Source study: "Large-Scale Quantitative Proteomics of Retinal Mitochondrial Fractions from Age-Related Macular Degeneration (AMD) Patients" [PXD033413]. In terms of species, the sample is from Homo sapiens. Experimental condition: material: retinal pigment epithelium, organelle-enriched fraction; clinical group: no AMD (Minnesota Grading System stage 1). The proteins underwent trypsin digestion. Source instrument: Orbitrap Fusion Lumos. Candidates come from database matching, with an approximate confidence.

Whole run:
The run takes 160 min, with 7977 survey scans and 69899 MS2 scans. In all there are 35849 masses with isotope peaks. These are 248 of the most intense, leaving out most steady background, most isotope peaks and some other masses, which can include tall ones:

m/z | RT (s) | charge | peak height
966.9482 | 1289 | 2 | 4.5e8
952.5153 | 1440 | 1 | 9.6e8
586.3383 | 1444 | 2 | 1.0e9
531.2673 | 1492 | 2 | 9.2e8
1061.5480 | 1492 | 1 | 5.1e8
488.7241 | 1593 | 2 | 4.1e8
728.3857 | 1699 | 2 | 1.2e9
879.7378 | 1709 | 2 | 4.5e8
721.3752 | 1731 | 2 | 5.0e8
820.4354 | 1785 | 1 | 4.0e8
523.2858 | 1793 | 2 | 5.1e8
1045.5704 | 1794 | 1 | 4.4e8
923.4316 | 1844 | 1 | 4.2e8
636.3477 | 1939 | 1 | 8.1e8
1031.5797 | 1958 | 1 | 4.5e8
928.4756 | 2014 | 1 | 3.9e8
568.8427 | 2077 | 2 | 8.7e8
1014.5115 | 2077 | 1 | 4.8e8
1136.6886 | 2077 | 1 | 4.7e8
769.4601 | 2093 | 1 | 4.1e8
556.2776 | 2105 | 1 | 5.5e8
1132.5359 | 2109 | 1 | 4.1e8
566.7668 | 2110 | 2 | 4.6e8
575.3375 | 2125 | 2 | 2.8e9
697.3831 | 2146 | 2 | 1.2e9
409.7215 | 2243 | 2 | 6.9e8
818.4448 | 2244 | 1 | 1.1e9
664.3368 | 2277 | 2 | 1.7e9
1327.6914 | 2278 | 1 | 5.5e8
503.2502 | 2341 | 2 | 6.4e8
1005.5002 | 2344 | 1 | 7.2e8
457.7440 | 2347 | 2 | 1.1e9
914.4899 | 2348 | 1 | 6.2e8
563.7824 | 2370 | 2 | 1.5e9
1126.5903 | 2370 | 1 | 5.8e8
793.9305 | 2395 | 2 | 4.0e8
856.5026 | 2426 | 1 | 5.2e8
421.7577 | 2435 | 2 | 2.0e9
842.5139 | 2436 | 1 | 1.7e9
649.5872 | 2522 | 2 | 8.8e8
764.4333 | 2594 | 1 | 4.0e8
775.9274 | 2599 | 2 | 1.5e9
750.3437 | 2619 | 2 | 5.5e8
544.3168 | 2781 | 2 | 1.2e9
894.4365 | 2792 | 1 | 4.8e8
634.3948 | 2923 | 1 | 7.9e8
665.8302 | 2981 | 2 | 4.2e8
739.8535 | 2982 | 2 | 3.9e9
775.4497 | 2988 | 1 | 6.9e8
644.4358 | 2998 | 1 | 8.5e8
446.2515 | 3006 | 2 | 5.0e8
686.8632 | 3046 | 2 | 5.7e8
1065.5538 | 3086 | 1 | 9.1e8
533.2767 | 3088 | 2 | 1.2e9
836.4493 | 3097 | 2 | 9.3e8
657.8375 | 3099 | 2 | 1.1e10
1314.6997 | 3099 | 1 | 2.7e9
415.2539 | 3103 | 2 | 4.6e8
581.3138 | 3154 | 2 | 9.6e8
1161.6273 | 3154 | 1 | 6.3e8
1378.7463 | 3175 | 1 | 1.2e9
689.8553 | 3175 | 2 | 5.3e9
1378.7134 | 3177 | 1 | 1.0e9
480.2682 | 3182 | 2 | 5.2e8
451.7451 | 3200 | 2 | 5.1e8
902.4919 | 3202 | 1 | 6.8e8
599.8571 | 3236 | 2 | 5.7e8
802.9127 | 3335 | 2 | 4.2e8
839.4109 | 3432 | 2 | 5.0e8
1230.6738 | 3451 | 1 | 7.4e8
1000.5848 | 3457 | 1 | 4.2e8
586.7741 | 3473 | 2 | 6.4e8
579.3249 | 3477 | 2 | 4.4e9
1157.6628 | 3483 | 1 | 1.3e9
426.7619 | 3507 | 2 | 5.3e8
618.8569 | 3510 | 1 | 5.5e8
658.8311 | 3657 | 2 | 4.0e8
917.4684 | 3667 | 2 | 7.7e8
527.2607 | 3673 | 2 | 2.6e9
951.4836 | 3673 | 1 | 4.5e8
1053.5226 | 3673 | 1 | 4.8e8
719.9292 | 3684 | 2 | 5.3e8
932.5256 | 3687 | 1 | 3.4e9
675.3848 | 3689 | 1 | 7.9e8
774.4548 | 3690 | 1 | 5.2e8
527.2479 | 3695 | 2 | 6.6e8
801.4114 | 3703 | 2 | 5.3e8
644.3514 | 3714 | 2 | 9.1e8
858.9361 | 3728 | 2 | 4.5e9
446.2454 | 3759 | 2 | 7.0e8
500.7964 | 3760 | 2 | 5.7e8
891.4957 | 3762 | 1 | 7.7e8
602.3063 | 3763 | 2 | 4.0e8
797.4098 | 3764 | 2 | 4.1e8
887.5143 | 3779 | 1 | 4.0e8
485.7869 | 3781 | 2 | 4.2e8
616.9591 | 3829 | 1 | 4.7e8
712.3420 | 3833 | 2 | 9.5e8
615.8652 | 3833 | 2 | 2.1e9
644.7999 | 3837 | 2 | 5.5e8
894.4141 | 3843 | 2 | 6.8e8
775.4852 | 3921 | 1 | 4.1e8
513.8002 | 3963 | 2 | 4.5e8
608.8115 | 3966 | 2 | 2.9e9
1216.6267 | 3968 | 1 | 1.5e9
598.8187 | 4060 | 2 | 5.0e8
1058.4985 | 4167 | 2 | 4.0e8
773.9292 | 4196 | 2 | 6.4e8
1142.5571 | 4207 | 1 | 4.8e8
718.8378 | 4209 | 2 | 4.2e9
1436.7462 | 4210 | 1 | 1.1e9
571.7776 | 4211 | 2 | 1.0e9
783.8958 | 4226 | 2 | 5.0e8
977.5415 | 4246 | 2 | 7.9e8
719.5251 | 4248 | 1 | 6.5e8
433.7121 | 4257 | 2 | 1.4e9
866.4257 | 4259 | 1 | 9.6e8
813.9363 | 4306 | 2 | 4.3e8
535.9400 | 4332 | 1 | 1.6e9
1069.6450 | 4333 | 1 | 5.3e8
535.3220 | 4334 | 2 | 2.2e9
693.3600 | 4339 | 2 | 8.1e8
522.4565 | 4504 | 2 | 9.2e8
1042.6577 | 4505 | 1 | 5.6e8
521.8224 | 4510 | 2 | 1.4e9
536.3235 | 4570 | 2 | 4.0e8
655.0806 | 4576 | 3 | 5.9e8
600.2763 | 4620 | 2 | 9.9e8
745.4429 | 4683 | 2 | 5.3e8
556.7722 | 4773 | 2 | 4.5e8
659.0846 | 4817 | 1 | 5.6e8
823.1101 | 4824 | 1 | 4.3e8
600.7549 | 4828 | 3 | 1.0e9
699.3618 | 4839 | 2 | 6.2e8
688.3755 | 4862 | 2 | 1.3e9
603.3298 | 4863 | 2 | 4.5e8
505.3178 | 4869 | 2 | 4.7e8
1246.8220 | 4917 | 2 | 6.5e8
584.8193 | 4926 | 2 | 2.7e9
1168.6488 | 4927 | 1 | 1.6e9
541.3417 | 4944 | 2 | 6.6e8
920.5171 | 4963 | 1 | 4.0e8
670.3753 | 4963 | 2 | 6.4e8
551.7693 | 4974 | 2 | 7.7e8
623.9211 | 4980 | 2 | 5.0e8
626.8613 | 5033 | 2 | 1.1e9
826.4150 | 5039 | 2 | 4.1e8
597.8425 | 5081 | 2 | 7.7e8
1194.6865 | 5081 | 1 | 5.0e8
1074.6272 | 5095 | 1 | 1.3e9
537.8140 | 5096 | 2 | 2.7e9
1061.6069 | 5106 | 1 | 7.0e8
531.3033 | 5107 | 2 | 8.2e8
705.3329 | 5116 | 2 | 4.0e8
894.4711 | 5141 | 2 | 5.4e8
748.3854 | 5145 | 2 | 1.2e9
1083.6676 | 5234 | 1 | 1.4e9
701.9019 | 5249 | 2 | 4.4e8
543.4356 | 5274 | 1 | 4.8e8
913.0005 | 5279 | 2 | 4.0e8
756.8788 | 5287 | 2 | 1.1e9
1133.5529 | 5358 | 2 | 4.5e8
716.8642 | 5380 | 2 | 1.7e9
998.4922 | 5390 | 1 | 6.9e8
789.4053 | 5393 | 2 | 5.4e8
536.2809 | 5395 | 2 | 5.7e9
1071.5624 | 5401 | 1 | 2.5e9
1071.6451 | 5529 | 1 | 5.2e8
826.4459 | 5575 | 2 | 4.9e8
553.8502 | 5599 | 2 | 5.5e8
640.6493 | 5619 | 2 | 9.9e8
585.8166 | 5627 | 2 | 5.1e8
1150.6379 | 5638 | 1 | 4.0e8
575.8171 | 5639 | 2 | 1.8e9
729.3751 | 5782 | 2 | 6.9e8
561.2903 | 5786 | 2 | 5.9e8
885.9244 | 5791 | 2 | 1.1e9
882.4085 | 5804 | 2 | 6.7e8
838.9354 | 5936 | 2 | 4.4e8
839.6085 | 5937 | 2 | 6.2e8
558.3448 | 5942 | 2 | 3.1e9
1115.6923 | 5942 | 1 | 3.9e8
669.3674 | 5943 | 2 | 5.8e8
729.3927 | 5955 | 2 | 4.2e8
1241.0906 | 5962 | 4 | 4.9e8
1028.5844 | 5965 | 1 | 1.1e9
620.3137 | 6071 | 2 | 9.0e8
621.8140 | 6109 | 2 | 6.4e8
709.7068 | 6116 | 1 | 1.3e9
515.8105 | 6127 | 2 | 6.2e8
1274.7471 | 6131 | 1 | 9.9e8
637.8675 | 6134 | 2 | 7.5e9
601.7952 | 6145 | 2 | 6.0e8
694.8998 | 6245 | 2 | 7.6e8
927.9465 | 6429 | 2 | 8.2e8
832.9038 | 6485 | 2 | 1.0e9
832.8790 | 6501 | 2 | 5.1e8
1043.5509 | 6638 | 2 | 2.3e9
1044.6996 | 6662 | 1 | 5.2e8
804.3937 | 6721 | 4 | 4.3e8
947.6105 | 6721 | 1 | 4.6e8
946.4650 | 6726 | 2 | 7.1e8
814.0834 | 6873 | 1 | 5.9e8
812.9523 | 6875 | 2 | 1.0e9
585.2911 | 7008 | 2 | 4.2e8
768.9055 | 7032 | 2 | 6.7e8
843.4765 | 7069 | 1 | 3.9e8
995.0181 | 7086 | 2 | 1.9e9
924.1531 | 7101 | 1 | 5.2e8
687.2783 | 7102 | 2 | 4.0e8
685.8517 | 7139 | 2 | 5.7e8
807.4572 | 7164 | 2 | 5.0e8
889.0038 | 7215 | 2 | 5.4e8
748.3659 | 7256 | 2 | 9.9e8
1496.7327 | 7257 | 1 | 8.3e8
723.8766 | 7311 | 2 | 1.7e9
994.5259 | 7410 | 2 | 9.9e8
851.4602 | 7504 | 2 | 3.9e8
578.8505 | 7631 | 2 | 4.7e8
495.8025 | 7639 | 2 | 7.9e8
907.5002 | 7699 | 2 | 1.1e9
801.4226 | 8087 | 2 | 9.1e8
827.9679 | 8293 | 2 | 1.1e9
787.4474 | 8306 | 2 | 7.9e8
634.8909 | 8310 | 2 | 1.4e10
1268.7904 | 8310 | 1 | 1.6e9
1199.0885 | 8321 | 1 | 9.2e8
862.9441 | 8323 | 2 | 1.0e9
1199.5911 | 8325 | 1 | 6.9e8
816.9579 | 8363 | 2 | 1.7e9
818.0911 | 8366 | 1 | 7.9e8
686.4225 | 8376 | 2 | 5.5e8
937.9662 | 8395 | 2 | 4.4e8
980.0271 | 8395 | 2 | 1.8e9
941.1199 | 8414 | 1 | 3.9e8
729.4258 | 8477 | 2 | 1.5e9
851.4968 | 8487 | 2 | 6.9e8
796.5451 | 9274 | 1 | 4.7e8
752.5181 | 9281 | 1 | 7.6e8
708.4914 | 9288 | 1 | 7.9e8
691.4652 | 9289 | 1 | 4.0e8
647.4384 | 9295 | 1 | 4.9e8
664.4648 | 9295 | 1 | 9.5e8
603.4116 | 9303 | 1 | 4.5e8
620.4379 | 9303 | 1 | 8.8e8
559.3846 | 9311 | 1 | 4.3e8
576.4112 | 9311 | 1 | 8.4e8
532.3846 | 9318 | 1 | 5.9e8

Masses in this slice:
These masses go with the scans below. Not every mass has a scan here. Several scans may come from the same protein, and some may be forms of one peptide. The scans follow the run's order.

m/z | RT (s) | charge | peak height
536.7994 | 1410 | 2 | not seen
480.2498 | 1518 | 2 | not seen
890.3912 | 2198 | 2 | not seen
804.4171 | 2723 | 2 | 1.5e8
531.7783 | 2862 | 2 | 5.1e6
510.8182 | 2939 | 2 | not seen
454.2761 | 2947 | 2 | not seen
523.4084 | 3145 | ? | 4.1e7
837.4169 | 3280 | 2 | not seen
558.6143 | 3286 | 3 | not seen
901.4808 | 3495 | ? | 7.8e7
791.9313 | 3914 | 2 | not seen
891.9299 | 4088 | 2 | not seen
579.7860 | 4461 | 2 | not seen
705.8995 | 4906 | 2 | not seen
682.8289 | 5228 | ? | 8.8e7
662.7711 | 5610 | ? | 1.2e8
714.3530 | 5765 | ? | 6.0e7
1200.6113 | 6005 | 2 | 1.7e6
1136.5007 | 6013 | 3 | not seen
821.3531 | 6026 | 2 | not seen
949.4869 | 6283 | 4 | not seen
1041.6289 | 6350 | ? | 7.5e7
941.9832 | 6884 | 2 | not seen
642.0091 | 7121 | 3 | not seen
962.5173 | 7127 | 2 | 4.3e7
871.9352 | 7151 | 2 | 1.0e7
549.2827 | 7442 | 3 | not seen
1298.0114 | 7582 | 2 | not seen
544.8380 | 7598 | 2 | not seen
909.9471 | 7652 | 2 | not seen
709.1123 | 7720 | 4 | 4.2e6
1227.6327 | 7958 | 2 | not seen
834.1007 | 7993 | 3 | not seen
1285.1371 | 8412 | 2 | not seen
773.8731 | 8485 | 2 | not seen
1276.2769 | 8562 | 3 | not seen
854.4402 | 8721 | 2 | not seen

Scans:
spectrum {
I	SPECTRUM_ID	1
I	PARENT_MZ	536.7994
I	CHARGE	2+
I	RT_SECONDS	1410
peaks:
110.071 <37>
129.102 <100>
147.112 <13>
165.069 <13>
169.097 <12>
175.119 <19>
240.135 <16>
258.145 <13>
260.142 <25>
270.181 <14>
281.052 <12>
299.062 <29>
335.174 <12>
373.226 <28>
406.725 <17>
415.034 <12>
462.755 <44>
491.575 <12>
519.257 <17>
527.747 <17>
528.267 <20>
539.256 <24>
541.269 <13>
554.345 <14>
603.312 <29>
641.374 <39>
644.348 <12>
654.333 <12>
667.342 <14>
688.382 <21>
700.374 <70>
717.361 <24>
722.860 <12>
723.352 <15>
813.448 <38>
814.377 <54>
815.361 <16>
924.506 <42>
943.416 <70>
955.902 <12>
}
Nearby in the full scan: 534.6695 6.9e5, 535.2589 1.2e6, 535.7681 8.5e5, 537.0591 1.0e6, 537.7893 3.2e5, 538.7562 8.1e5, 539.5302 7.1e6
Matched peaks: 147.112 = y1, 603.312 = y5, 700.374 = y6, 813.448 = y7, 260.142 = b2, 373.226 = b3, 406.725 = b7++, 129.102 = y1-H2O
Ranked matches:
1) MKLPGRENK (0.85)

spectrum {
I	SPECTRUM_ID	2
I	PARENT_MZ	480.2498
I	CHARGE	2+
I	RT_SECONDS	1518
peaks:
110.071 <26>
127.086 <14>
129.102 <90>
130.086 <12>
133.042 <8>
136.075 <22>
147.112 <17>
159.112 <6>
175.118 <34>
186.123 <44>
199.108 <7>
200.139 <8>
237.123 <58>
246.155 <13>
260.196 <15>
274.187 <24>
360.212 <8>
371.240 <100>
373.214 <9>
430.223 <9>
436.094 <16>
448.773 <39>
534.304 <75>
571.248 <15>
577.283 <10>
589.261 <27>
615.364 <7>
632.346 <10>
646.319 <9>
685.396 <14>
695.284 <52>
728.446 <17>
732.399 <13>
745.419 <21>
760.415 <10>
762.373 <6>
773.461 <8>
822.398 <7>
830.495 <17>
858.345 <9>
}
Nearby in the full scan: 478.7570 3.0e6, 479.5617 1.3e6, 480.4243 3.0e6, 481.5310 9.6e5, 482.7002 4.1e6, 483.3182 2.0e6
Matched peaks: 175.118 = y1, 274.187 = y2, 371.240 = y3, 534.304 = y4, 360.212 = y6++, 589.261 = b5, 571.248 = b5-H2O, 136.075 = immonium Y
Ranked matches:
1) [Gln->pyro-Glu]-QEGKYPVR (0.99)

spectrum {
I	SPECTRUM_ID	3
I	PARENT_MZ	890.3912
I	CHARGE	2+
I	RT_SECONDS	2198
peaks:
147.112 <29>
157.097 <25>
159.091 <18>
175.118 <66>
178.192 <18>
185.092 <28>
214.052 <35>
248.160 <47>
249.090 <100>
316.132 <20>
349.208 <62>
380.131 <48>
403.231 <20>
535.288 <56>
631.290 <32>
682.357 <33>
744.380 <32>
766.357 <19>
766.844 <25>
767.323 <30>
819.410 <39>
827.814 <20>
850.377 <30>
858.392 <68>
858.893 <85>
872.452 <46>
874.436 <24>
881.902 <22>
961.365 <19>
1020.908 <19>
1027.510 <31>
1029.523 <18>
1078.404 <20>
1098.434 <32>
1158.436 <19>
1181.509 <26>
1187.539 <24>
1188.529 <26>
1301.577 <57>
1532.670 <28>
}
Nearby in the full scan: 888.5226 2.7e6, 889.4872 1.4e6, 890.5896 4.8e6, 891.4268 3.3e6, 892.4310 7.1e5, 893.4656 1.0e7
Matched peaks: 147.112 = y1, 248.160 = y2, 349.208 = y3, 535.288 = y4, 682.357 = y5, 819.410 = y6, 1027.510 = y8, 1187.539 = y9, 1301.577 = y10, 766.357 = y12++, 249.090 = b2, 380.131 = b3, 961.365 = b8, 1098.434 = b9, 872.452 = y7-H2O, 185.092 = b2-CH4SO, 316.132 = b3-CH4SO, 858.392 = precursor-CH4SO++, 159.091 = immonium W, 858.893 = precursor-CH4SO++ isotope
Ranked matches:
1) TM[Oxidation]MVNC[Carbamidomethyl]HAHFWTTK (0.99)

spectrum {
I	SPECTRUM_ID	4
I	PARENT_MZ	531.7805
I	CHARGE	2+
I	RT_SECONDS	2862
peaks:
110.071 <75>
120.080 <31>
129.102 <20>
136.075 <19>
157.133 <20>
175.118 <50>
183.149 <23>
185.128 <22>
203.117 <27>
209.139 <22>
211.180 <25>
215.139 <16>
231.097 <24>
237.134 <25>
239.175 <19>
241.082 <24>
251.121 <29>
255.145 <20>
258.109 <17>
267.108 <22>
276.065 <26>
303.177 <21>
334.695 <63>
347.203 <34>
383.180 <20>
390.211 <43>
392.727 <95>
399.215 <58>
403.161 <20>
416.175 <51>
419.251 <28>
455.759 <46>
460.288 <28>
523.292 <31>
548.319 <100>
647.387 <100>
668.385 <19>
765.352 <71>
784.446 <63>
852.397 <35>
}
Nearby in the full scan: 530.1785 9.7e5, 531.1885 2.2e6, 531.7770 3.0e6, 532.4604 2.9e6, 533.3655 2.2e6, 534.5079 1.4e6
Matched peaks: 175.118 = y1, 548.319 = y4, 647.387 = y5, 784.446 = y6, 392.727 = y6++, 416.175 = b3, 255.145 = y2-NH3, 251.121 = a2, 209.139 = int. HV-CO, 237.134 = int. HV, 110.071 = immonium H, 120.080 = immonium F, 136.075 = immonium Y
Ranked matches:
1) FMHVLYPR (0.99)

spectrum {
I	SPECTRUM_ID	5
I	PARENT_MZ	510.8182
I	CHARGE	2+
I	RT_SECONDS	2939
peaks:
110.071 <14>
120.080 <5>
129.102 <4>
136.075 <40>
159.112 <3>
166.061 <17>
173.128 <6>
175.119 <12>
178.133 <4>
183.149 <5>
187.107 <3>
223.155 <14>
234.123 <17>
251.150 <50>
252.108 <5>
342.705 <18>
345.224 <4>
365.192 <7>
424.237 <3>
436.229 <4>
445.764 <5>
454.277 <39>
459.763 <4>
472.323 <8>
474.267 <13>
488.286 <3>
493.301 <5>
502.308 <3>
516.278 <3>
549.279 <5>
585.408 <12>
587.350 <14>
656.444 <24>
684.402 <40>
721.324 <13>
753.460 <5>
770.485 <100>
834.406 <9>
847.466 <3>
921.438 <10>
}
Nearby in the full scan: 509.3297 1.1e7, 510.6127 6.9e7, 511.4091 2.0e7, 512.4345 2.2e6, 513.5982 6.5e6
Matched peaks: 175.119 = y1, 472.323 = y4, 585.408 = y5, 656.444 = y6, 770.485 = y7, 454.277 = y8++, 251.150 = b2, 365.192 = b3, 436.229 = b4, 753.460 = y7-NH3, 445.764 = y8-NH3++, 223.155 = a2, 502.308 = precursor-NH3++, 252.108 = int. HN, 110.071 = immonium H
Ranked matches:
1) LHNALALIR (0.99)
Apparently also in the isolation window: GDYPLEAVR, charge 2, m/z 510.26; its peaks: 345.224 = y3, 474.267 = y4, 587.350 = y5, 684.402 = y6, 847.466 = y7

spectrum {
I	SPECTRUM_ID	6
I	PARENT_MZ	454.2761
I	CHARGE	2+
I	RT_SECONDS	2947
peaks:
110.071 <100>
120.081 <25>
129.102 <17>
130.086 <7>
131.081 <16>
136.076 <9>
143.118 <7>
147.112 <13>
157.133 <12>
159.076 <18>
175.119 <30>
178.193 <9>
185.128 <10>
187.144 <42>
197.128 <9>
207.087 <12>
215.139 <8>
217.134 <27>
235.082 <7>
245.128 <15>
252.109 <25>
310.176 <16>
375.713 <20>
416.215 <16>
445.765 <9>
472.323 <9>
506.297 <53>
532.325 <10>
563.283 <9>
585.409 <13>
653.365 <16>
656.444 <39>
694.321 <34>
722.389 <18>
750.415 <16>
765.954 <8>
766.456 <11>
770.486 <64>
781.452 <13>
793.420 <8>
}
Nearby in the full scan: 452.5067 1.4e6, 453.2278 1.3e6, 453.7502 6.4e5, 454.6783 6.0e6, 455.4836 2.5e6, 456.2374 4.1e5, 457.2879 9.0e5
Relative to scan 5, the neutral mass is about 113.08 Da lighter. Recurring here: that scan's y1, y4, y5, y6 and y7. Shifted by that mass: scan 5's b3 to 252.109 (b2 here).
Matched peaks: 175.119 = y1, 472.323 = y4, 585.409 = y5, 656.444 = y6, 770.486 = y7, 252.109 = b2, 235.082 = b2-NH3, 245.128 = b5-H2O++, 445.765 = precursor-NH3++, 110.071 = immonium H
Ranked matches:
1) HNALALIR (0.99)

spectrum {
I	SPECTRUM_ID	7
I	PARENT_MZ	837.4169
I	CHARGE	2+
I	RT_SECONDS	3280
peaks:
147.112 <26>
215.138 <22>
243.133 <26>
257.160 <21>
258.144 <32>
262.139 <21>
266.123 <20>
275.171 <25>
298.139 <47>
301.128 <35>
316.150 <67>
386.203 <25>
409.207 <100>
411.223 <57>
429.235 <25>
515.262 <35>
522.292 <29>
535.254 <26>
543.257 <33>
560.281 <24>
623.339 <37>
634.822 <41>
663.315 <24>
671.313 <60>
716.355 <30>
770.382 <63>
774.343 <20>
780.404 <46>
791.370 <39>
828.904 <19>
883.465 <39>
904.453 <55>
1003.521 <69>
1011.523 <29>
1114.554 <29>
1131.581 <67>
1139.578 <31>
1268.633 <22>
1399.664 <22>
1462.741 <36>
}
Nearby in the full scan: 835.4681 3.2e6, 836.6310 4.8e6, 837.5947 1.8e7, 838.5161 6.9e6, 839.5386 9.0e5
Matched peaks: 147.112 = y1, 275.171 = y2, 535.254 = y4, 663.315 = y5, 791.370 = y6, 904.453 = y7, 1003.521 = y8, 1131.581 = y9, 1268.633 = y10, 634.822 = y10++, 716.355 = y11++, 243.133 = b2, 543.257 = b4, 671.313 = b5, 770.382 = b6, 883.465 = b7, 1011.523 = b8, 1139.578 = b9, 1399.664 = b11, 257.160 = y2-H2O, 258.144 = y2-NH3, 386.203 = y3-H2O, 774.343 = y6-NH3, 1114.554 = y9-NH3, 215.138 = a2, 515.262 = a4, 828.904 = precursor-NH3++, 266.123 = int. HQ, 301.128 = int. YH
Ranked matches:
1) LEYHQVIQQMEQK (0.99)

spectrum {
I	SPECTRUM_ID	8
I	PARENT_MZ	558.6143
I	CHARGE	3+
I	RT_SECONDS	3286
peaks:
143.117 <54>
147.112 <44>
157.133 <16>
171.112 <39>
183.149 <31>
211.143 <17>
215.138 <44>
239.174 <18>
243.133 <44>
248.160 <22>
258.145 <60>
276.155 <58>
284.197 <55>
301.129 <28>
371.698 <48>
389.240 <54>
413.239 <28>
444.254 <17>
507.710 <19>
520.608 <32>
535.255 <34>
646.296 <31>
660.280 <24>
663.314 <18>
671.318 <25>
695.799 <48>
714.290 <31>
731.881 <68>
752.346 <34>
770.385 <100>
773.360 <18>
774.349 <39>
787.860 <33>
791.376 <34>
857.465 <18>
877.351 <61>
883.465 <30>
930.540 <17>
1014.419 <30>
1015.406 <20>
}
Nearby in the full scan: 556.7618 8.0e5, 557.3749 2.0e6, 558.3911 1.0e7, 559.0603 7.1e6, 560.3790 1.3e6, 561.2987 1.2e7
Same neutral mass as scan 7, in a different charge state and at about the same time. Recurring here: that scan's b2, b5, b6, b7, y1, y4, y5 and y6.
Matched peaks: 147.112 = y1, 535.255 = y4, 663.314 = y5, 791.376 = y6, 243.133 = b2, 671.318 = b5, 770.385 = b6, 883.465 = b7, 258.145 = y2-NH3, 646.296 = y5-NH3, 773.360 = y6-H2O, 774.349 = y6-NH3, 215.138 = a2
Ranked matches:
1) LEYHQVIQQMEQK (0.98)

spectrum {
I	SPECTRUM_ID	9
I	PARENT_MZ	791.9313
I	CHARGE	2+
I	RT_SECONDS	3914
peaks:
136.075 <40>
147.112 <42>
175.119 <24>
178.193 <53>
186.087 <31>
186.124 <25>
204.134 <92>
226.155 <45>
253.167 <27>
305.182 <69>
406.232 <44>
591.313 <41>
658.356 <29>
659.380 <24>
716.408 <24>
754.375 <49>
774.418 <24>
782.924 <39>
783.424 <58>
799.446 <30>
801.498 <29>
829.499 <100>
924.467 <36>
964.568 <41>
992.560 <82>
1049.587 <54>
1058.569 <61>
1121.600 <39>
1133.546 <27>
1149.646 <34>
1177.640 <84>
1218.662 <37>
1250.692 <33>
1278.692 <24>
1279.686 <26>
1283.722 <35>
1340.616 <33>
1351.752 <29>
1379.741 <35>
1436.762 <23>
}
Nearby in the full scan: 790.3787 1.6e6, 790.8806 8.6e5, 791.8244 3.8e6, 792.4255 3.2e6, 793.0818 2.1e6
Matched peaks: 147.112 = y1, 204.134 = y2, 305.182 = y3, 406.232 = y4, 591.313 = y6, 754.375 = y7, 924.467 = y9, 659.380 = b5, 716.408 = b6, 829.499 = b7, 992.560 = b8, 1049.587 = b9, 1177.640 = b10, 1278.692 = b11, 1379.741 = b12, 1436.762 = b13, 186.124 = y2-H2O, 253.167 = b2-NH3, 801.498 = a7, 964.568 = a8, 1149.646 = a10, 1250.692 = a11, 782.924 = precursor-H2O++, 783.424 = precursor-NH3++, 186.087 = int. GQ, 136.075 = immonium Y, 1279.686 = b11 isotope
Ranked matches:
1) LREIFGLYGQTTGK (0.99)

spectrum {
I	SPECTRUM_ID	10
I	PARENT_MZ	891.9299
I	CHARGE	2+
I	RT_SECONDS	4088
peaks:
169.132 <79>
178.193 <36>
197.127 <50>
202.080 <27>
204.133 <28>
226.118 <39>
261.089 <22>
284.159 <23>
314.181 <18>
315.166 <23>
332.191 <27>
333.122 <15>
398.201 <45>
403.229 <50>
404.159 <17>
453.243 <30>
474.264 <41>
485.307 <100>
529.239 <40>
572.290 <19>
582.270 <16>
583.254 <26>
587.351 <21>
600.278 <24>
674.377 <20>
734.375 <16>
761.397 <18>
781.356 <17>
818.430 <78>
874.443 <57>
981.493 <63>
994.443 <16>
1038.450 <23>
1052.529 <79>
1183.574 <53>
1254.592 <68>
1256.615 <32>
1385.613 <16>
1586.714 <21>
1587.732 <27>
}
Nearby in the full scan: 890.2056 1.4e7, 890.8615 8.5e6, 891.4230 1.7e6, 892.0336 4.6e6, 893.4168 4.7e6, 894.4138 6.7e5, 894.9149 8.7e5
Matched peaks: 204.133 = y2, 332.191 = y3, 403.229 = y4, 474.264 = y5, 587.351 = y6, 674.377 = y7, 818.430 = y9, 981.493 = y10, 1052.529 = y11, 1183.574 = y12, 1254.592 = y13, 1586.714 = y16, 197.127 = b2, 284.159 = b3, 398.201 = b4, 529.239 = b5, 600.278 = b6, 314.181 = y3-H2O, 315.166 = y3-NH3, 582.270 = b6-H2O, 583.254 = b6-NH3, 169.132 = a2, 202.080 = int. SN, 333.122 = int. SNM, 404.159 = int. SNMA
Ranked matches:
1) PVSNMAMAYGSSLAAQGK (0.99)

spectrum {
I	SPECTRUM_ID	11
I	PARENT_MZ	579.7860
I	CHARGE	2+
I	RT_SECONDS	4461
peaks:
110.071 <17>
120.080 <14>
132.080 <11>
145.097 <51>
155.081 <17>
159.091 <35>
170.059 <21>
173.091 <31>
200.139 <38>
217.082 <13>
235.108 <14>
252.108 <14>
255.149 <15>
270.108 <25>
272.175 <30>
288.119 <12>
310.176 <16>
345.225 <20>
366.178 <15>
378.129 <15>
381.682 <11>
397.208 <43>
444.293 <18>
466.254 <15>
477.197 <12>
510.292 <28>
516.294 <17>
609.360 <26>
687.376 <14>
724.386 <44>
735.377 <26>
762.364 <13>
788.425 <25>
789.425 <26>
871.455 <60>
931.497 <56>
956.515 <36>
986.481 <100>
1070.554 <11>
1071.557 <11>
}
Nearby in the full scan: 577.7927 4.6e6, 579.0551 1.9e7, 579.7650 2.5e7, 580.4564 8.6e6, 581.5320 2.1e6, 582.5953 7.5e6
Matched peaks: 310.176 = y2, 397.208 = y3, 510.292 = y4, 609.360 = y5, 724.386 = y6, 871.455 = y7, 986.481 = y8, 173.091 = b2, 288.119 = b3, 762.364 = b7, 155.081 = b2-H2O, 270.108 = b3-H2O, 145.097 = a2, 217.082 = int. TD, 378.129 = int. DFD, 477.197 = int. DFDV, 120.080 = immonium F
Ranked matches:
1) ATDFDVLSYK (0.99)

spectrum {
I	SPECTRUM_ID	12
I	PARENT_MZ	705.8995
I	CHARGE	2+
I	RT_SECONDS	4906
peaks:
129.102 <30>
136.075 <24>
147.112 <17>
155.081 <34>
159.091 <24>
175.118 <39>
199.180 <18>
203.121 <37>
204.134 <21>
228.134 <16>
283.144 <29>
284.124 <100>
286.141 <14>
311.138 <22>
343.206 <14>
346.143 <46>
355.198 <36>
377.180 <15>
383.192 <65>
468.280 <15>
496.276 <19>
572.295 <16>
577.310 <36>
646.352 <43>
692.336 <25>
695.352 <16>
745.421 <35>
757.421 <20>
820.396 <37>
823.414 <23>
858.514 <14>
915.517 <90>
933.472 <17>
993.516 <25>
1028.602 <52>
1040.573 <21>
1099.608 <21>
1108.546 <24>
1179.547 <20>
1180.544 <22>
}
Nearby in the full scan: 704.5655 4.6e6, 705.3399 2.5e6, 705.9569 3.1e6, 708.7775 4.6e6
Matched peaks: 147.112 = y1, 204.134 = y2, 646.352 = y7, 745.421 = y8, 915.517 = y10, 1028.602 = y11, 155.081 = b2, 284.124 = b3, 383.192 = b4, 496.276 = b5, 129.102 = y1-H2O, 355.198 = a4, 468.280 = a5, 228.134 = int. GIG, 286.141 = int. GEV
Ranked matches:
1) PGEVLGLVGTNGIGK (0.99)

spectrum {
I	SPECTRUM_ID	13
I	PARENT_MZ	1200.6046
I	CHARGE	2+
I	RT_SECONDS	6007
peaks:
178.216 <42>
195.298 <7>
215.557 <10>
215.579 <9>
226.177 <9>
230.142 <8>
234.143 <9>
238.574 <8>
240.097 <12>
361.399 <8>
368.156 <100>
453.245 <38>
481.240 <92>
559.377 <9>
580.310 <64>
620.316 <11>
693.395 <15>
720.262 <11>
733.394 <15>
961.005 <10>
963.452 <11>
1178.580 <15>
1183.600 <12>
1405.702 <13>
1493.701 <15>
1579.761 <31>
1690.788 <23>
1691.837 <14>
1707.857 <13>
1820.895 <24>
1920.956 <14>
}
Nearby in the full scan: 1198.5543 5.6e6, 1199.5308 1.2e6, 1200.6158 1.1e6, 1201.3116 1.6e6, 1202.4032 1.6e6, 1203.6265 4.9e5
Matched peaks: 620.316 = y5, 733.394 = y6, 963.452 = y8, 1178.580 = y10, 1405.702 = y13, 1579.761 = y15, 1820.895 = y17, 240.097 = b2, 368.156 = b3, 481.240 = b4, 580.310 = b5, 693.395 = b6, 1690.788 = y16-NH3, 453.245 = a4
Ranked matches:
1) [Glu->pyro-Glu]-EQQIVIQSSGGLSKDDIENMVK (0.75)

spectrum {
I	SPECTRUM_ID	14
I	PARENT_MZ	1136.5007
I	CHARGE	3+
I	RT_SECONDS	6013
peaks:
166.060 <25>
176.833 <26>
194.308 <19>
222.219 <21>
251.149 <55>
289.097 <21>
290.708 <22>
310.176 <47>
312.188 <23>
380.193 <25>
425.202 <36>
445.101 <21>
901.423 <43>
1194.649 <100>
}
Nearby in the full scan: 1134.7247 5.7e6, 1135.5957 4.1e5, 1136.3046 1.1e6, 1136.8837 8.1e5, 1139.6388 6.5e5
Matched peaks: 310.176 = y2, 425.202 = y3, 901.423 = y7, 251.149 = b2, 380.193 = b3, 289.097 = int. QC[Carbamidomethyl]
Ranked matches:
1) IHEDELNDMKDYLSQC[Carbamidomethyl]QQEQESFIDYK selected as M+2 (0.60)

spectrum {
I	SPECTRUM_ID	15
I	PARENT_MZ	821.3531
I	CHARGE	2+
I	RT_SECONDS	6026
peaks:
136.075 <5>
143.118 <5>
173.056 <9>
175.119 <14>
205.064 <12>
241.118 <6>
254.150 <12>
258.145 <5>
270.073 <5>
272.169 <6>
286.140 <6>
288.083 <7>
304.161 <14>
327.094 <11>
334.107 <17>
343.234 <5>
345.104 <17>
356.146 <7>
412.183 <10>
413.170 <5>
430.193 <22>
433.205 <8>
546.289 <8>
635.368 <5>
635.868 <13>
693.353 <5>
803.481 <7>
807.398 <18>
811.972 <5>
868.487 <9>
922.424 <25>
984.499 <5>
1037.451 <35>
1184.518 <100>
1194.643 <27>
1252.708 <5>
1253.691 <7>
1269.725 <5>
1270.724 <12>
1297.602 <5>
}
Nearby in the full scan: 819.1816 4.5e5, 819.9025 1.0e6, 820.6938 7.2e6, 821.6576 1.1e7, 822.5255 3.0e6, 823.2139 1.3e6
Matched peaks: 175.119 = y1, 304.161 = y2, 433.205 = y3, 546.289 = y4, 693.353 = y5, 807.398 = y6, 922.424 = y7, 1037.451 = y8, 1184.518 = y9, 1297.602 = y10, 173.056 = b2, 288.083 = b3, 345.104 = b4, 270.073 = b3-H2O, 327.094 = b4-H2O, 286.140 = int. DGI
Ranked matches:
1) GDDGIFDDNFIEER (0.99)

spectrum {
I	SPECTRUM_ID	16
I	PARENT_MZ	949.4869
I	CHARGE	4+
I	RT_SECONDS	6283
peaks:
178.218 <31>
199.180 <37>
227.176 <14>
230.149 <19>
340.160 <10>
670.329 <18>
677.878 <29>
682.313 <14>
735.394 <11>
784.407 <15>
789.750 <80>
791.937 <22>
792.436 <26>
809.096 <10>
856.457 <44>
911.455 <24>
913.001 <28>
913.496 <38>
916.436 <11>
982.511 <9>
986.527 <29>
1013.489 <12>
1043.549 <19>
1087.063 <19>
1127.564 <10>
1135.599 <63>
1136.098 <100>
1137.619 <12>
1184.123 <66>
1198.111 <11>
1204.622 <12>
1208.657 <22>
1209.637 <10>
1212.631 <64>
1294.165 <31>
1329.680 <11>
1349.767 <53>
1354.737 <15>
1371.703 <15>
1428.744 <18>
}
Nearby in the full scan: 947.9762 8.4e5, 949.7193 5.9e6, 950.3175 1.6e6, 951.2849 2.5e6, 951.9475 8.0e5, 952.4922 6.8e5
Matched peaks: 1354.737 = y13, 677.878 = y13++, 735.394 = y14++, 791.937 = y15++, 856.457 = y16++, 913.001 = y17++, 986.527 = y18++, 1043.549 = y19++, 1087.063 = y20++, 1135.599 = y21++, 1184.123 = y22++, 789.750 = y22+++, 1212.631 = y23++, 1294.165 = y24++, 1329.680 = y25++, 227.176 = b2, 1137.619 = b10, 1208.657 = b11, 1428.744 = b13, 199.180 = a2, 792.436 = y15++ isotope, 913.496 = y17++ isotope, 1136.098 = y21++ isotope
Ranked matches:
1) LITKPQNLNDAYGPPSNFLEIDVS[Formyl]NPQTVGVGRGR (0.25)
2) LITKPQNLNDAYGPPSNFLEIDVSNPQT[Formyl]VGVGRGR (0.10)

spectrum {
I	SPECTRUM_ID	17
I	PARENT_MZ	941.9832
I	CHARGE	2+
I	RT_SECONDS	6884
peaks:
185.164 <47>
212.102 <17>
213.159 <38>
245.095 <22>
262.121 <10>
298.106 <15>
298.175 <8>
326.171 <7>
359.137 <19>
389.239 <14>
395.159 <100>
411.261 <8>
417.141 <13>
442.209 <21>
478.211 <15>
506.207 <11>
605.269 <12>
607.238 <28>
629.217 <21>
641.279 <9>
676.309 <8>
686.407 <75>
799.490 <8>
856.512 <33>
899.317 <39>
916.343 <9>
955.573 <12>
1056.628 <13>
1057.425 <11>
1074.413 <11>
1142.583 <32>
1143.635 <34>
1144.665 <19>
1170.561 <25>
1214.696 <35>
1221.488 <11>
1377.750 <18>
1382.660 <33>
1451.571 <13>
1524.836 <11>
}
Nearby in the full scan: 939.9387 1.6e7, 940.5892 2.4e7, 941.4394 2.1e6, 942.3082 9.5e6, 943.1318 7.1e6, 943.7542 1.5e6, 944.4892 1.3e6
Matched peaks: 389.239 = y3, 686.407 = y6, 799.490 = y7, 856.512 = y8, 955.573 = y9, 1056.628 = y10, 1214.696 = y12, 1377.750 = y13, 1524.836 = y14, 212.102 = b3, 359.137 = b4, 506.207 = b5, 442.209 = b5-CH4SO, 605.269 = b6-CH4SO, 676.309 = b7-CH4SO, 478.211 = a5, 298.175 = int. PTV, 411.261 = int. LPTV
Ranked matches:
1) GGPM[Oxidation]FYASTVGLPTVLEK (0.99)

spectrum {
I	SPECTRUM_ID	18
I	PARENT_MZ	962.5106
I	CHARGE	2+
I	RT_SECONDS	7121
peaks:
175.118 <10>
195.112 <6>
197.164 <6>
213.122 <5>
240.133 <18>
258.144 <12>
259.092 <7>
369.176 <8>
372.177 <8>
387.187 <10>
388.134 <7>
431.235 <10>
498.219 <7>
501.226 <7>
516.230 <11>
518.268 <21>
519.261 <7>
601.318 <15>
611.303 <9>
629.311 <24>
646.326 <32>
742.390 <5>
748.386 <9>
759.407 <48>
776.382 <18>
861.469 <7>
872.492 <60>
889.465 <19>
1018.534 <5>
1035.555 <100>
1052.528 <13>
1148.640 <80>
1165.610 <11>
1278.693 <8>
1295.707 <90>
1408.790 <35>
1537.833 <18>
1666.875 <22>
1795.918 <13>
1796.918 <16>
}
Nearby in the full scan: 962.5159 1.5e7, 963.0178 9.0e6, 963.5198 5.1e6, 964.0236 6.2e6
Matched peaks: 175.118 = y1, 431.235 = y4, 518.268 = y5, 646.326 = y6, 759.407 = y7, 872.492 = y8, 1035.555 = y9, 1148.640 = y10, 1295.707 = y11, 1408.790 = y12, 1537.833 = y13, 1666.875 = y14, 1795.918 = y15, 258.144 = b2, 387.187 = b3, 516.230 = b4, 629.311 = b5, 776.382 = b6, 889.465 = b7, 1052.528 = b8, 1165.610 = b9, 1278.693 = b10, 1018.534 = y9-NH3, 240.133 = b2-H2O, 369.176 = b3-H2O, 498.219 = b4-H2O, 611.303 = b5-H2O, 601.318 = a5, 748.386 = a6, 861.469 = a7, 259.092 = int. EE, 372.177 = int. EEL, 388.134 = int. EEE, 1796.918 = y15 isotope
Ranked matches:
1) KEEELFLYLLQSGQAR (0.99)

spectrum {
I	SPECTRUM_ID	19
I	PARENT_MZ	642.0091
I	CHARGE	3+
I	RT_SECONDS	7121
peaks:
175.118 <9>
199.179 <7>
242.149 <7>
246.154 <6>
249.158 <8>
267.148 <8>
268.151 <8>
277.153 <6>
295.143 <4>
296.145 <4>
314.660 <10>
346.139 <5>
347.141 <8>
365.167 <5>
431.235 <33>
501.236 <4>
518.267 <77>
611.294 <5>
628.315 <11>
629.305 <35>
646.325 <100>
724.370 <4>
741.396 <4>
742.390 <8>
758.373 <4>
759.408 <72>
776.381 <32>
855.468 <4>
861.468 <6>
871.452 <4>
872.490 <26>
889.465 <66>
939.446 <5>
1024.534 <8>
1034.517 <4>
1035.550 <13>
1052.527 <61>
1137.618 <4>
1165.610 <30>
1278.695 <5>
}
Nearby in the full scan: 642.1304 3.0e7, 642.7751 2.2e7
The same neutral mass as scan 18, in a different charge state and at about the same time. The peaks in common include scan 18's b10, y1, y4, y5, y6, y7, y8 and y9.
Matched peaks: 175.118 = y1, 246.154 = y2, 431.235 = y4, 518.267 = y5, 646.325 = y6, 759.408 = y7, 872.490 = y8, 1035.550 = y9, 776.381 = b6, 889.465 = b7, 1052.527 = b8, 1165.610 = b9, 1278.695 = b10, 501.236 = y5-NH3, 628.315 = y6-H2O, 314.660 = y6-H2O++, 741.396 = y7-H2O, 855.468 = y8-NH3, 758.373 = b6-H2O, 871.452 = b7-H2O, 1034.517 = b8-H2O, 861.468 = a7, 1024.534 = a8, 1137.618 = a9, 242.149 = int. LQ, 249.158 = int. LY-CO, 277.153 = int. LY
Ranked matches:
1) KEEELFLYLLQSGQAR (0.99)

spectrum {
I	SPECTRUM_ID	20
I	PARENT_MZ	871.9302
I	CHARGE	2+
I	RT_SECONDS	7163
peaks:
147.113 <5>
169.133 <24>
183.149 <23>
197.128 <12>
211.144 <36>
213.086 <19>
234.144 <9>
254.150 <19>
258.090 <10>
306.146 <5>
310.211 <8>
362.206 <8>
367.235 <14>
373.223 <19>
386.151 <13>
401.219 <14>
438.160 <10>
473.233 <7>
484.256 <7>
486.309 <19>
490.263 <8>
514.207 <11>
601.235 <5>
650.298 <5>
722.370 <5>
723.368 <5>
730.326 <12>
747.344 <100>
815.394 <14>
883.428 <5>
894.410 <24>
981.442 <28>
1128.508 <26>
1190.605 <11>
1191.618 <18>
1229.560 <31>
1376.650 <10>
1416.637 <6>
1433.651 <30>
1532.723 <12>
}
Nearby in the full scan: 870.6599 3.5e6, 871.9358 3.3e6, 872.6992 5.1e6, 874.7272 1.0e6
Matched peaks: 147.113 = y1, 234.144 = y2, 362.206 = y3, 490.263 = y4, 650.298 = y5, 747.344 = y6, 894.410 = y7, 981.442 = y8, 1128.508 = y9, 1229.560 = y10, 1376.650 = y11, 1433.651 = y12, 1532.723 = y13, 815.394 = y14++, 211.144 = b2, 310.211 = b3, 367.235 = b4, 473.233 = y4-NH3, 730.326 = y6-NH3, 1416.637 = y12-NH3, 183.149 = a2, 169.133 = int. PV-CO, 197.128 = int. PV, 254.150 = int. PVG, 258.090 = int. PC[Carbamidomethyl], 306.146 = int. GFT, 386.151 = int. PC[Carbamidomethyl]Q, 401.219 = int. PVGF, 514.207 = int. PC[Carbamidomethyl]QQ, 601.235 = int. PC[Carbamidomethyl]QQS
Ranked matches:
1) LPVGFTFSFPC[Carbamidomethyl]QQSK (0.99)

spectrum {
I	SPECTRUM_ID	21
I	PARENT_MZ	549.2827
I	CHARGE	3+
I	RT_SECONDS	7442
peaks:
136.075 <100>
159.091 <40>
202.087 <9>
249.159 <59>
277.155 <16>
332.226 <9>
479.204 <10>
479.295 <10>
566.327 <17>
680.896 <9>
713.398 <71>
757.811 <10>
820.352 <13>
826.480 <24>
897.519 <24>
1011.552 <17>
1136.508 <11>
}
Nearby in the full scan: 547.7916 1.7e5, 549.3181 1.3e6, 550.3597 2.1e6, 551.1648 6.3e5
Matched peaks: 332.226 = y3, 479.295 = y4, 566.327 = y5, 713.398 = y6, 826.480 = y7, 897.519 = y8, 1011.552 = y9, 277.155 = b2, 820.352 = b7, 249.159 = a2, 136.075 = immonium Y, 159.091 = immonium W
Ranked matches:
1) YLDGWNAIFSFGKK (0.99)

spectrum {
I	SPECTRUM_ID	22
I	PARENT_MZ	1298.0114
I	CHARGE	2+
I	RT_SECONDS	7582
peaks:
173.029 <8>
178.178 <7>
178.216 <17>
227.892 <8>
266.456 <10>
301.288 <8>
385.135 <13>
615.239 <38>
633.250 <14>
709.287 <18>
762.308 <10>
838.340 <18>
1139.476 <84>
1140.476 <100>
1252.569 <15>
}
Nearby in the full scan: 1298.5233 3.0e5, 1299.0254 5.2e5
Matched peaks: 709.287 = y6, 838.340 = y7, 1139.476 = y10, 1252.569 = y11, 385.135 = b4, 633.250 = b6, 615.239 = b6-H2O, 762.308 = b7-H2O, 1140.476 = y10 isotope
Ranked matches:
1) [Gln->pyro-Glu]-QTGDFTFEC[Carbamidomethyl]NC[Carbamidomethyl]LPGFEGSTC[Carbamidomethyl]ER (0.90)

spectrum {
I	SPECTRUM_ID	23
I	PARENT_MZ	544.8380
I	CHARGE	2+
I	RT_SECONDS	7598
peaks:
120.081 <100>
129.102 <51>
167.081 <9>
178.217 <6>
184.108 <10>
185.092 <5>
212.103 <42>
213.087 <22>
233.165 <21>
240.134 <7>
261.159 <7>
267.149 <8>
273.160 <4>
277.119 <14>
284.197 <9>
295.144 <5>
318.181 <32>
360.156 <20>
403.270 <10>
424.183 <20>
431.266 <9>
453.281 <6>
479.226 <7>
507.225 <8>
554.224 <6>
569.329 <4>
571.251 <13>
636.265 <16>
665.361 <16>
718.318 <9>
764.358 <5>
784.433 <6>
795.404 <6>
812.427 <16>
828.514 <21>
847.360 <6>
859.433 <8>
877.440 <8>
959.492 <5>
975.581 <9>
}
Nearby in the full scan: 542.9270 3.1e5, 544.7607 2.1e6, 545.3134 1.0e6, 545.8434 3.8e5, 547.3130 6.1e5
Matched peaks: 828.514 = y8, 975.581 = y9, 261.159 = b2, 318.181 = b3, 129.102 = y1-H2O, 233.165 = a2, 284.197 = int. GLI, 120.081 = immonium F
Ranked matches:
1) IFGGLILDIK (0.85)
2) LFGGLILDIK (0.05)

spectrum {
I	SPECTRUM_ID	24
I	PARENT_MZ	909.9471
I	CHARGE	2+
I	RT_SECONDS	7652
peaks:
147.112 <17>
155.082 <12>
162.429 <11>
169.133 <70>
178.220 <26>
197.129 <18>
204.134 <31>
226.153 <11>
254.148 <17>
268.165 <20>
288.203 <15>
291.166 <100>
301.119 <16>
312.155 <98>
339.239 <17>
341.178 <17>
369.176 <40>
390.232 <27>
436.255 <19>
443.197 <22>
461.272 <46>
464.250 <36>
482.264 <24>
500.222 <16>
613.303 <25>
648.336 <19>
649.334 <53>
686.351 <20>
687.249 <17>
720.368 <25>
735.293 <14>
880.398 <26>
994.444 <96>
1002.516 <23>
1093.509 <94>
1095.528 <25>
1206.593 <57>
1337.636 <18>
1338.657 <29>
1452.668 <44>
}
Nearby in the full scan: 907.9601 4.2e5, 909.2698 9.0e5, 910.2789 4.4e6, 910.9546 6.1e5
Matched peaks: 147.112 = y1, 204.134 = y2, 291.166 = y3, 390.232 = y4, 461.272 = y5, 649.334 = y7, 720.368 = y8, 880.398 = y9, 994.444 = y10, 1093.509 = y11, 1206.593 = y12, 1337.636 = y13, 1452.668 = y14, 268.165 = b3, 482.264 = b5, 613.303 = b6, 464.250 = b5-H2O, 155.082 = int. GP, 169.133 = int. PV-CO, 197.129 = int. PV, 254.148 = int. GPV, 312.155 = int. PVD, 369.176 = int. GPVD, 443.197 = int. PVDM
Ranked matches:
1) LGPVDMLVNC[Carbamidomethyl]AGMAVSGK (0.99)

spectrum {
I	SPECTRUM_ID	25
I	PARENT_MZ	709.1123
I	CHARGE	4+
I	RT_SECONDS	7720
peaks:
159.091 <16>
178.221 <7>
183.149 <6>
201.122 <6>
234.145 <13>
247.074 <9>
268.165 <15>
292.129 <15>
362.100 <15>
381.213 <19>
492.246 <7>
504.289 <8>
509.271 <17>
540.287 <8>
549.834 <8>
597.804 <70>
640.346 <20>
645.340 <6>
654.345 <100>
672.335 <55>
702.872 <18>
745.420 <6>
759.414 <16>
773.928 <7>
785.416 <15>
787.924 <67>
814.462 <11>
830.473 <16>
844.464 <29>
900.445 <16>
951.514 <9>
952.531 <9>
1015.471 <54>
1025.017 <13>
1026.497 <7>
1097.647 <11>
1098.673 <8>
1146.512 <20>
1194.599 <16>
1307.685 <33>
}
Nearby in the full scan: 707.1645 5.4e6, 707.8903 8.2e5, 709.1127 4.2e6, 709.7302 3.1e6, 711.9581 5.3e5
Matched peaks: 234.145 = y2, 381.213 = y3, 509.271 = y4, 672.335 = y5, 785.416 = y6, 900.445 = y7, 1015.471 = y8, 1146.512 = y9, 504.289 = b4, 814.462 = b8, 951.514 = b9, 540.287 = b10++, 1194.599 = b11, 597.804 = b11++, 1307.685 = b12, 654.345 = b12++, 702.872 = b13++, 759.414 = b14++, 787.924 = b15++, 844.464 = b16++, 645.340 = b18+++, 1025.017 = b19++, 492.246 = y4-NH3, 247.074 = int. MD, 268.165 = int. PLG, 292.129 = int. YQ, 362.100 = int. MDD
Ranked matches:
1) AYIRPGGVHQDLPLGLMDDIYQFSK (0.99)

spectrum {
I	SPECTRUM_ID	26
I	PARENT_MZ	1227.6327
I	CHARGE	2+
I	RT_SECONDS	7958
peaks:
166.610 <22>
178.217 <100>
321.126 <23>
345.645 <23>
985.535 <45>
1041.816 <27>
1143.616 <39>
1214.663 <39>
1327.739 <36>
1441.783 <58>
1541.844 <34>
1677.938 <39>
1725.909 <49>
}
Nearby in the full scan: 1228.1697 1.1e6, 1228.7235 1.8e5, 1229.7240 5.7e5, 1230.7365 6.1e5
Matched peaks: 985.535 = y8, 1143.616 = y10, 1214.663 = y11, 1327.739 = y12, 1441.783 = y13, 1677.938 = y15
Ranked matches:
1) SYLGPQMHVNLASAPLLEQVMR (0.90)

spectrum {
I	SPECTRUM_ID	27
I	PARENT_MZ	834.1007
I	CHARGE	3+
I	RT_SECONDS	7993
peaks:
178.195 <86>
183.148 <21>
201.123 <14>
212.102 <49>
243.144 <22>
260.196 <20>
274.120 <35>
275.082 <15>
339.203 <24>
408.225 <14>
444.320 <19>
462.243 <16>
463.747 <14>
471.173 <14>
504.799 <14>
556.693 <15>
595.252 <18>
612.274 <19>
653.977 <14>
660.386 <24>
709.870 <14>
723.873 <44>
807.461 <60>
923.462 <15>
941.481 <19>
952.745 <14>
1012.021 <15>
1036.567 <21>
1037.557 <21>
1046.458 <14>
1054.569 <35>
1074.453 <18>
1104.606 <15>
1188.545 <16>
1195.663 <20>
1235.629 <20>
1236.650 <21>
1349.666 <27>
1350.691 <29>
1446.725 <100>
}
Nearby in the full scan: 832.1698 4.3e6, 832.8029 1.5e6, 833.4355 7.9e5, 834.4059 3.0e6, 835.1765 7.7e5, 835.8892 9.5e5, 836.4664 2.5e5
Matched peaks: 260.196 = y2, 444.320 = y4, 660.386 = y6, 807.461 = y7, 1104.606 = y10, 1235.629 = y11, 1349.666 = y12, 1446.725 = y13, 723.873 = y13++, 274.120 = b2, 941.481 = b8, 1054.569 = b9, 923.462 = b8-H2O, 462.243 = b8-H2O++, 1036.567 = b9-H2O, 1037.557 = b9-NH3, 201.123 = int. SL, 212.102 = int. PN, 243.144 = int. NK, 275.082 = int. C[Carbamidomethyl]N, 339.203 = int. PIQ
Ranked matches:
1) LC[Carbamidomethyl]NKPIQSLPNMD[Dehydrated]SIFSEALLK (0.30)
2) LC[Carbamidomethyl]NKPIQSLPNMDS[Dehydrated]IFSEALLK (0.10)

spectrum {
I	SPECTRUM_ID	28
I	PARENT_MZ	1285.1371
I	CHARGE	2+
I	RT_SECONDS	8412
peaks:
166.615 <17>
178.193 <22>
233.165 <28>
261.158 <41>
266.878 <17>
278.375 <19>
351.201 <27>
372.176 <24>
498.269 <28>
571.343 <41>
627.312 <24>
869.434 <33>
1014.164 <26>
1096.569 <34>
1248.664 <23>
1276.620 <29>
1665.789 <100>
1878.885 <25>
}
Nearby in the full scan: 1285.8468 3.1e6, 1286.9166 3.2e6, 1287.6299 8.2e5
Matched peaks: 351.201 = y3, 498.269 = y4, 627.312 = y5, 869.434 = y7, 1096.569 = y9, 1665.789 = y14, 261.158 = b2, 233.165 = a2, 1276.620 = precursor-NH3++, 372.176 = int. LEE
Ranked matches:
1) FLLEEGSKPEEVDQVLEEFGFK (0.90)

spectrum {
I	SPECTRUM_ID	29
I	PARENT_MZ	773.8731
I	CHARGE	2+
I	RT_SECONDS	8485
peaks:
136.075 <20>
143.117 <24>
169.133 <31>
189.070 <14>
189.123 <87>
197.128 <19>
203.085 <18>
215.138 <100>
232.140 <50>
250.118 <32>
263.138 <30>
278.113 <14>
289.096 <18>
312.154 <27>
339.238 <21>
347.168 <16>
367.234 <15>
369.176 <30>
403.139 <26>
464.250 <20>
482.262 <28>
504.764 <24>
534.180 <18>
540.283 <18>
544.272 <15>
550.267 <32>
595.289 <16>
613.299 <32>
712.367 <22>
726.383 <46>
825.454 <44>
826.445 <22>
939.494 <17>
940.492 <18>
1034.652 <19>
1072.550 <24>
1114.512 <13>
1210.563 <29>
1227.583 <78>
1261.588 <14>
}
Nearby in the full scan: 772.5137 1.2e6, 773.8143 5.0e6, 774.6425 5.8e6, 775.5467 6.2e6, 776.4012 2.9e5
Against scan 24, this peptide measures about 272.15 Da lighter. Shared peaks include that scan's b5 and b6. Shifted by that mass: scan 24's y5 to 189.123 (y2 here).
Matched peaks: 189.123 = y2, 367.234 = b4, 482.262 = b5, 613.299 = b6, 726.383 = b7, 825.454 = b8, 939.494 = b9, 1227.583 = b12, 464.250 = b5-H2O, 595.289 = b6-H2O, 1210.563 = b12-NH3, 143.117 = a2, 339.238 = a4, 289.096 = int. C[Carbamidomethyl]AG, 312.154 = int. PVD, 369.176 = int. GPVD, 403.139 = int. NC[Carbamidomethyl]AG, 940.492 = b9 isotope
Ranked matches:
1) LGPVDMLVNC[Carbamidomethyl]AGMAV (0.99)

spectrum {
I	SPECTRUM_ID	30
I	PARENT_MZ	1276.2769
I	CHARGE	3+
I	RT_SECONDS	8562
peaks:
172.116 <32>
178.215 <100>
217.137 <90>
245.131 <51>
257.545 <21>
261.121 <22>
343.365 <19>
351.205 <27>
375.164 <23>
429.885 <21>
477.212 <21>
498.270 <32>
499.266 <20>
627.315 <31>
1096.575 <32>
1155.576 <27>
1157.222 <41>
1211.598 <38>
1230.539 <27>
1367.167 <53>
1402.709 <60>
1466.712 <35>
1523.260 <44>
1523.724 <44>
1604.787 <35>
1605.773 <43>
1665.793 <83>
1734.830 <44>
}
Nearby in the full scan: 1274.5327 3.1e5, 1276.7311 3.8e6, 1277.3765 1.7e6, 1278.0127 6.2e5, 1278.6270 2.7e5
Against scan 28, the neutral mass is about 1257.55 Da heavier. The peaks in common include that scan's y3, y4, y5, y9 and y14.
Matched peaks: 351.205 = y3, 498.270 = y4, 627.315 = y5, 1096.575 = y9, 1211.598 = y10, 1665.793 = y14, 1523.260 = y26++, 1604.787 = y27++, 1734.830 = y29++, 245.131 = b2, 217.137 = a2, 477.212 = int. YNQA
Ranked matches:
1) MLNPYYNQAYFLLEEGSKPEEVDQVLEEFGFK (0.90)

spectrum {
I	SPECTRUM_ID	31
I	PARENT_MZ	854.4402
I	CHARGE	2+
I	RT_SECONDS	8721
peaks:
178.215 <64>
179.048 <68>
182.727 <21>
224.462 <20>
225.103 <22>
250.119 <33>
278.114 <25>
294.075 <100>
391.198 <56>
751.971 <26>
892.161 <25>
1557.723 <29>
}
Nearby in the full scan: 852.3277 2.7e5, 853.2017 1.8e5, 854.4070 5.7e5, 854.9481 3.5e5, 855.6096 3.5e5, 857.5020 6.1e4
Matched peaks: 179.048 = y1, 294.075 = y2, 278.114 = b2, 391.198 = b3, 250.119 = a2
Ranked matches:
1) NYLPAINGIVFLVDC[Carbamidomethyl] (0.90)

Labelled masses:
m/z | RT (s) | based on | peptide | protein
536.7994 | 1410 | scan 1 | MKLPGRENK | RPL18
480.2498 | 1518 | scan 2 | [Gln->pyro-Glu]-QEGKYPVR | CYP27A1
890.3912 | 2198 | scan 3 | TM[Oxidation]MVNC[Carbamidomethyl]HAHFWTTK | RDH10
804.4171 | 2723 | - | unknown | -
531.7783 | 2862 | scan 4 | FMHVLYPR | YIPF6
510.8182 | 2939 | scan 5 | LHNALALIR | EHHADH
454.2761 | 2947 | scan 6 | HNALALIR | EHHADH
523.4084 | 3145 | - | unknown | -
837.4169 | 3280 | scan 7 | LEYHQVIQQMEQK | NUCB2
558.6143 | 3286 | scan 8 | LEYHQVIQQMEQK | NUCB2
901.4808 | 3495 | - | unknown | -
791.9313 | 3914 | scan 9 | LREIFGLYGQTTGK | SAR1A
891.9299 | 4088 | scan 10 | PVSNMAMAYGSSLAAQGK | YIF1B
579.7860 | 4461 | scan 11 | ATDFDVLSYK | SACM1L
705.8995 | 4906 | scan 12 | PGEVLGLVGTNGIGK | ABCE1
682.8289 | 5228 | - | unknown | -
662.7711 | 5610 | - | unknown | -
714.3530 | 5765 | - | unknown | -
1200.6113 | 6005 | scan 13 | [Glu->pyro-Glu]-EQQIVIQSSGGLSKDDIENMVK (uncertain) | HSPA9, if the peptide is right
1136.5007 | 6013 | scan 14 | IHEDELNDMKDYLSQC[Carbamidomethyl]QQEQESFIDYK selected as M+2 (uncertain) | CCPG1, if the peptide is right
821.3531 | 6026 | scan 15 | GDDGIFDDNFIEER | SNX3
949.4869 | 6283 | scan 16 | LITKPQNLNDAYGPPSNFLEIDVS[Formyl]NPQTVGVGRGR (only a guess) | SNX3, if the peptide is right
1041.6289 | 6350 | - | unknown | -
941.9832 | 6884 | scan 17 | GGPM[Oxidation]FYASTVGLPTVLEK | EHHADH
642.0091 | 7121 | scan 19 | KEEELFLYLLQSGQAR | EHHADH
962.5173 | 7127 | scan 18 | KEEELFLYLLQSGQAR | EHHADH
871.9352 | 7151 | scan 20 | LPVGFTFSFPC[Carbamidomethyl]QQSK | HK1
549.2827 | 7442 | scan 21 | YLDGWNAIFSFGKK | CYP27A1
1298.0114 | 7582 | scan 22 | [Gln->pyro-Glu]-QTGDFTFEC[Carbamidomethyl]NC[Carbamidomethyl]LPGFEGSTC[Carbamidomethyl]ER | NOTCH2
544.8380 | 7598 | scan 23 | IFGGLILDIK | SLC4A10 (or a close relative)
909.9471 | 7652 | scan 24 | LGPVDMLVNC[Carbamidomethyl]AGMAVSGK | KDSR
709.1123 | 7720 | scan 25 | AYIRPGGVHQDLPLGLMDDIYQFSK | NDUFS2
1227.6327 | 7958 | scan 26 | SYLGPQMHVNLASAPLLEQVMR | CYP27A1
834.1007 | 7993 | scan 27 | LC[Carbamidomethyl]NKPIQSLPNMD[Dehydrated]SIFSEALLK (only a guess) | EHHADH, if the peptide is right
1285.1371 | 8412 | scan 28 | FLLEEGSKPEEVDQVLEEFGFK | EHHADH
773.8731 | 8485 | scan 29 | LGPVDMLVNC[Carbamidomethyl]AGMAV | KDSR
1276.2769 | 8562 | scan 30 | MLNPYYNQAYFLLEEGSKPEEVDQVLEEFGFK | EHHADH
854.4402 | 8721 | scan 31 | NYLPAINGIVFLVDC[Carbamidomethyl] | SAR1A (or a close relative)

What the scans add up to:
- Scans 2, 21 and 26: 3 peptides of Sterol 26-hydroxylase, mitochondrial (CYP27A1, Q02318). These scans cover residues 98-127 and 271-284 of its 531 residues.
- Scans 5, 6, 17, 18, 19, 28 and 30: 6 peptides of Peroxisomal bifunctional enzyme (EHHADH, Q08426). These scans cover residues 7-15, 251-266, 484-515 and 661-678 of its 723 residues. Scan 27 may belong here too.
- Scans 9 and 31: 2 peptides of Small COPII coat GTPase SAR1A (SAR1A, Q9NR31). These scans cover residues 88-102 and 147-160 of its 198 residues. 1 of the peptides could also come from a close relative.
- Scans 24 and 29: 2 peptides of 3-ketodihydrosphingosine reductase (KDSR, Q06136). These scans cover residues 112-129 of its 332 residues.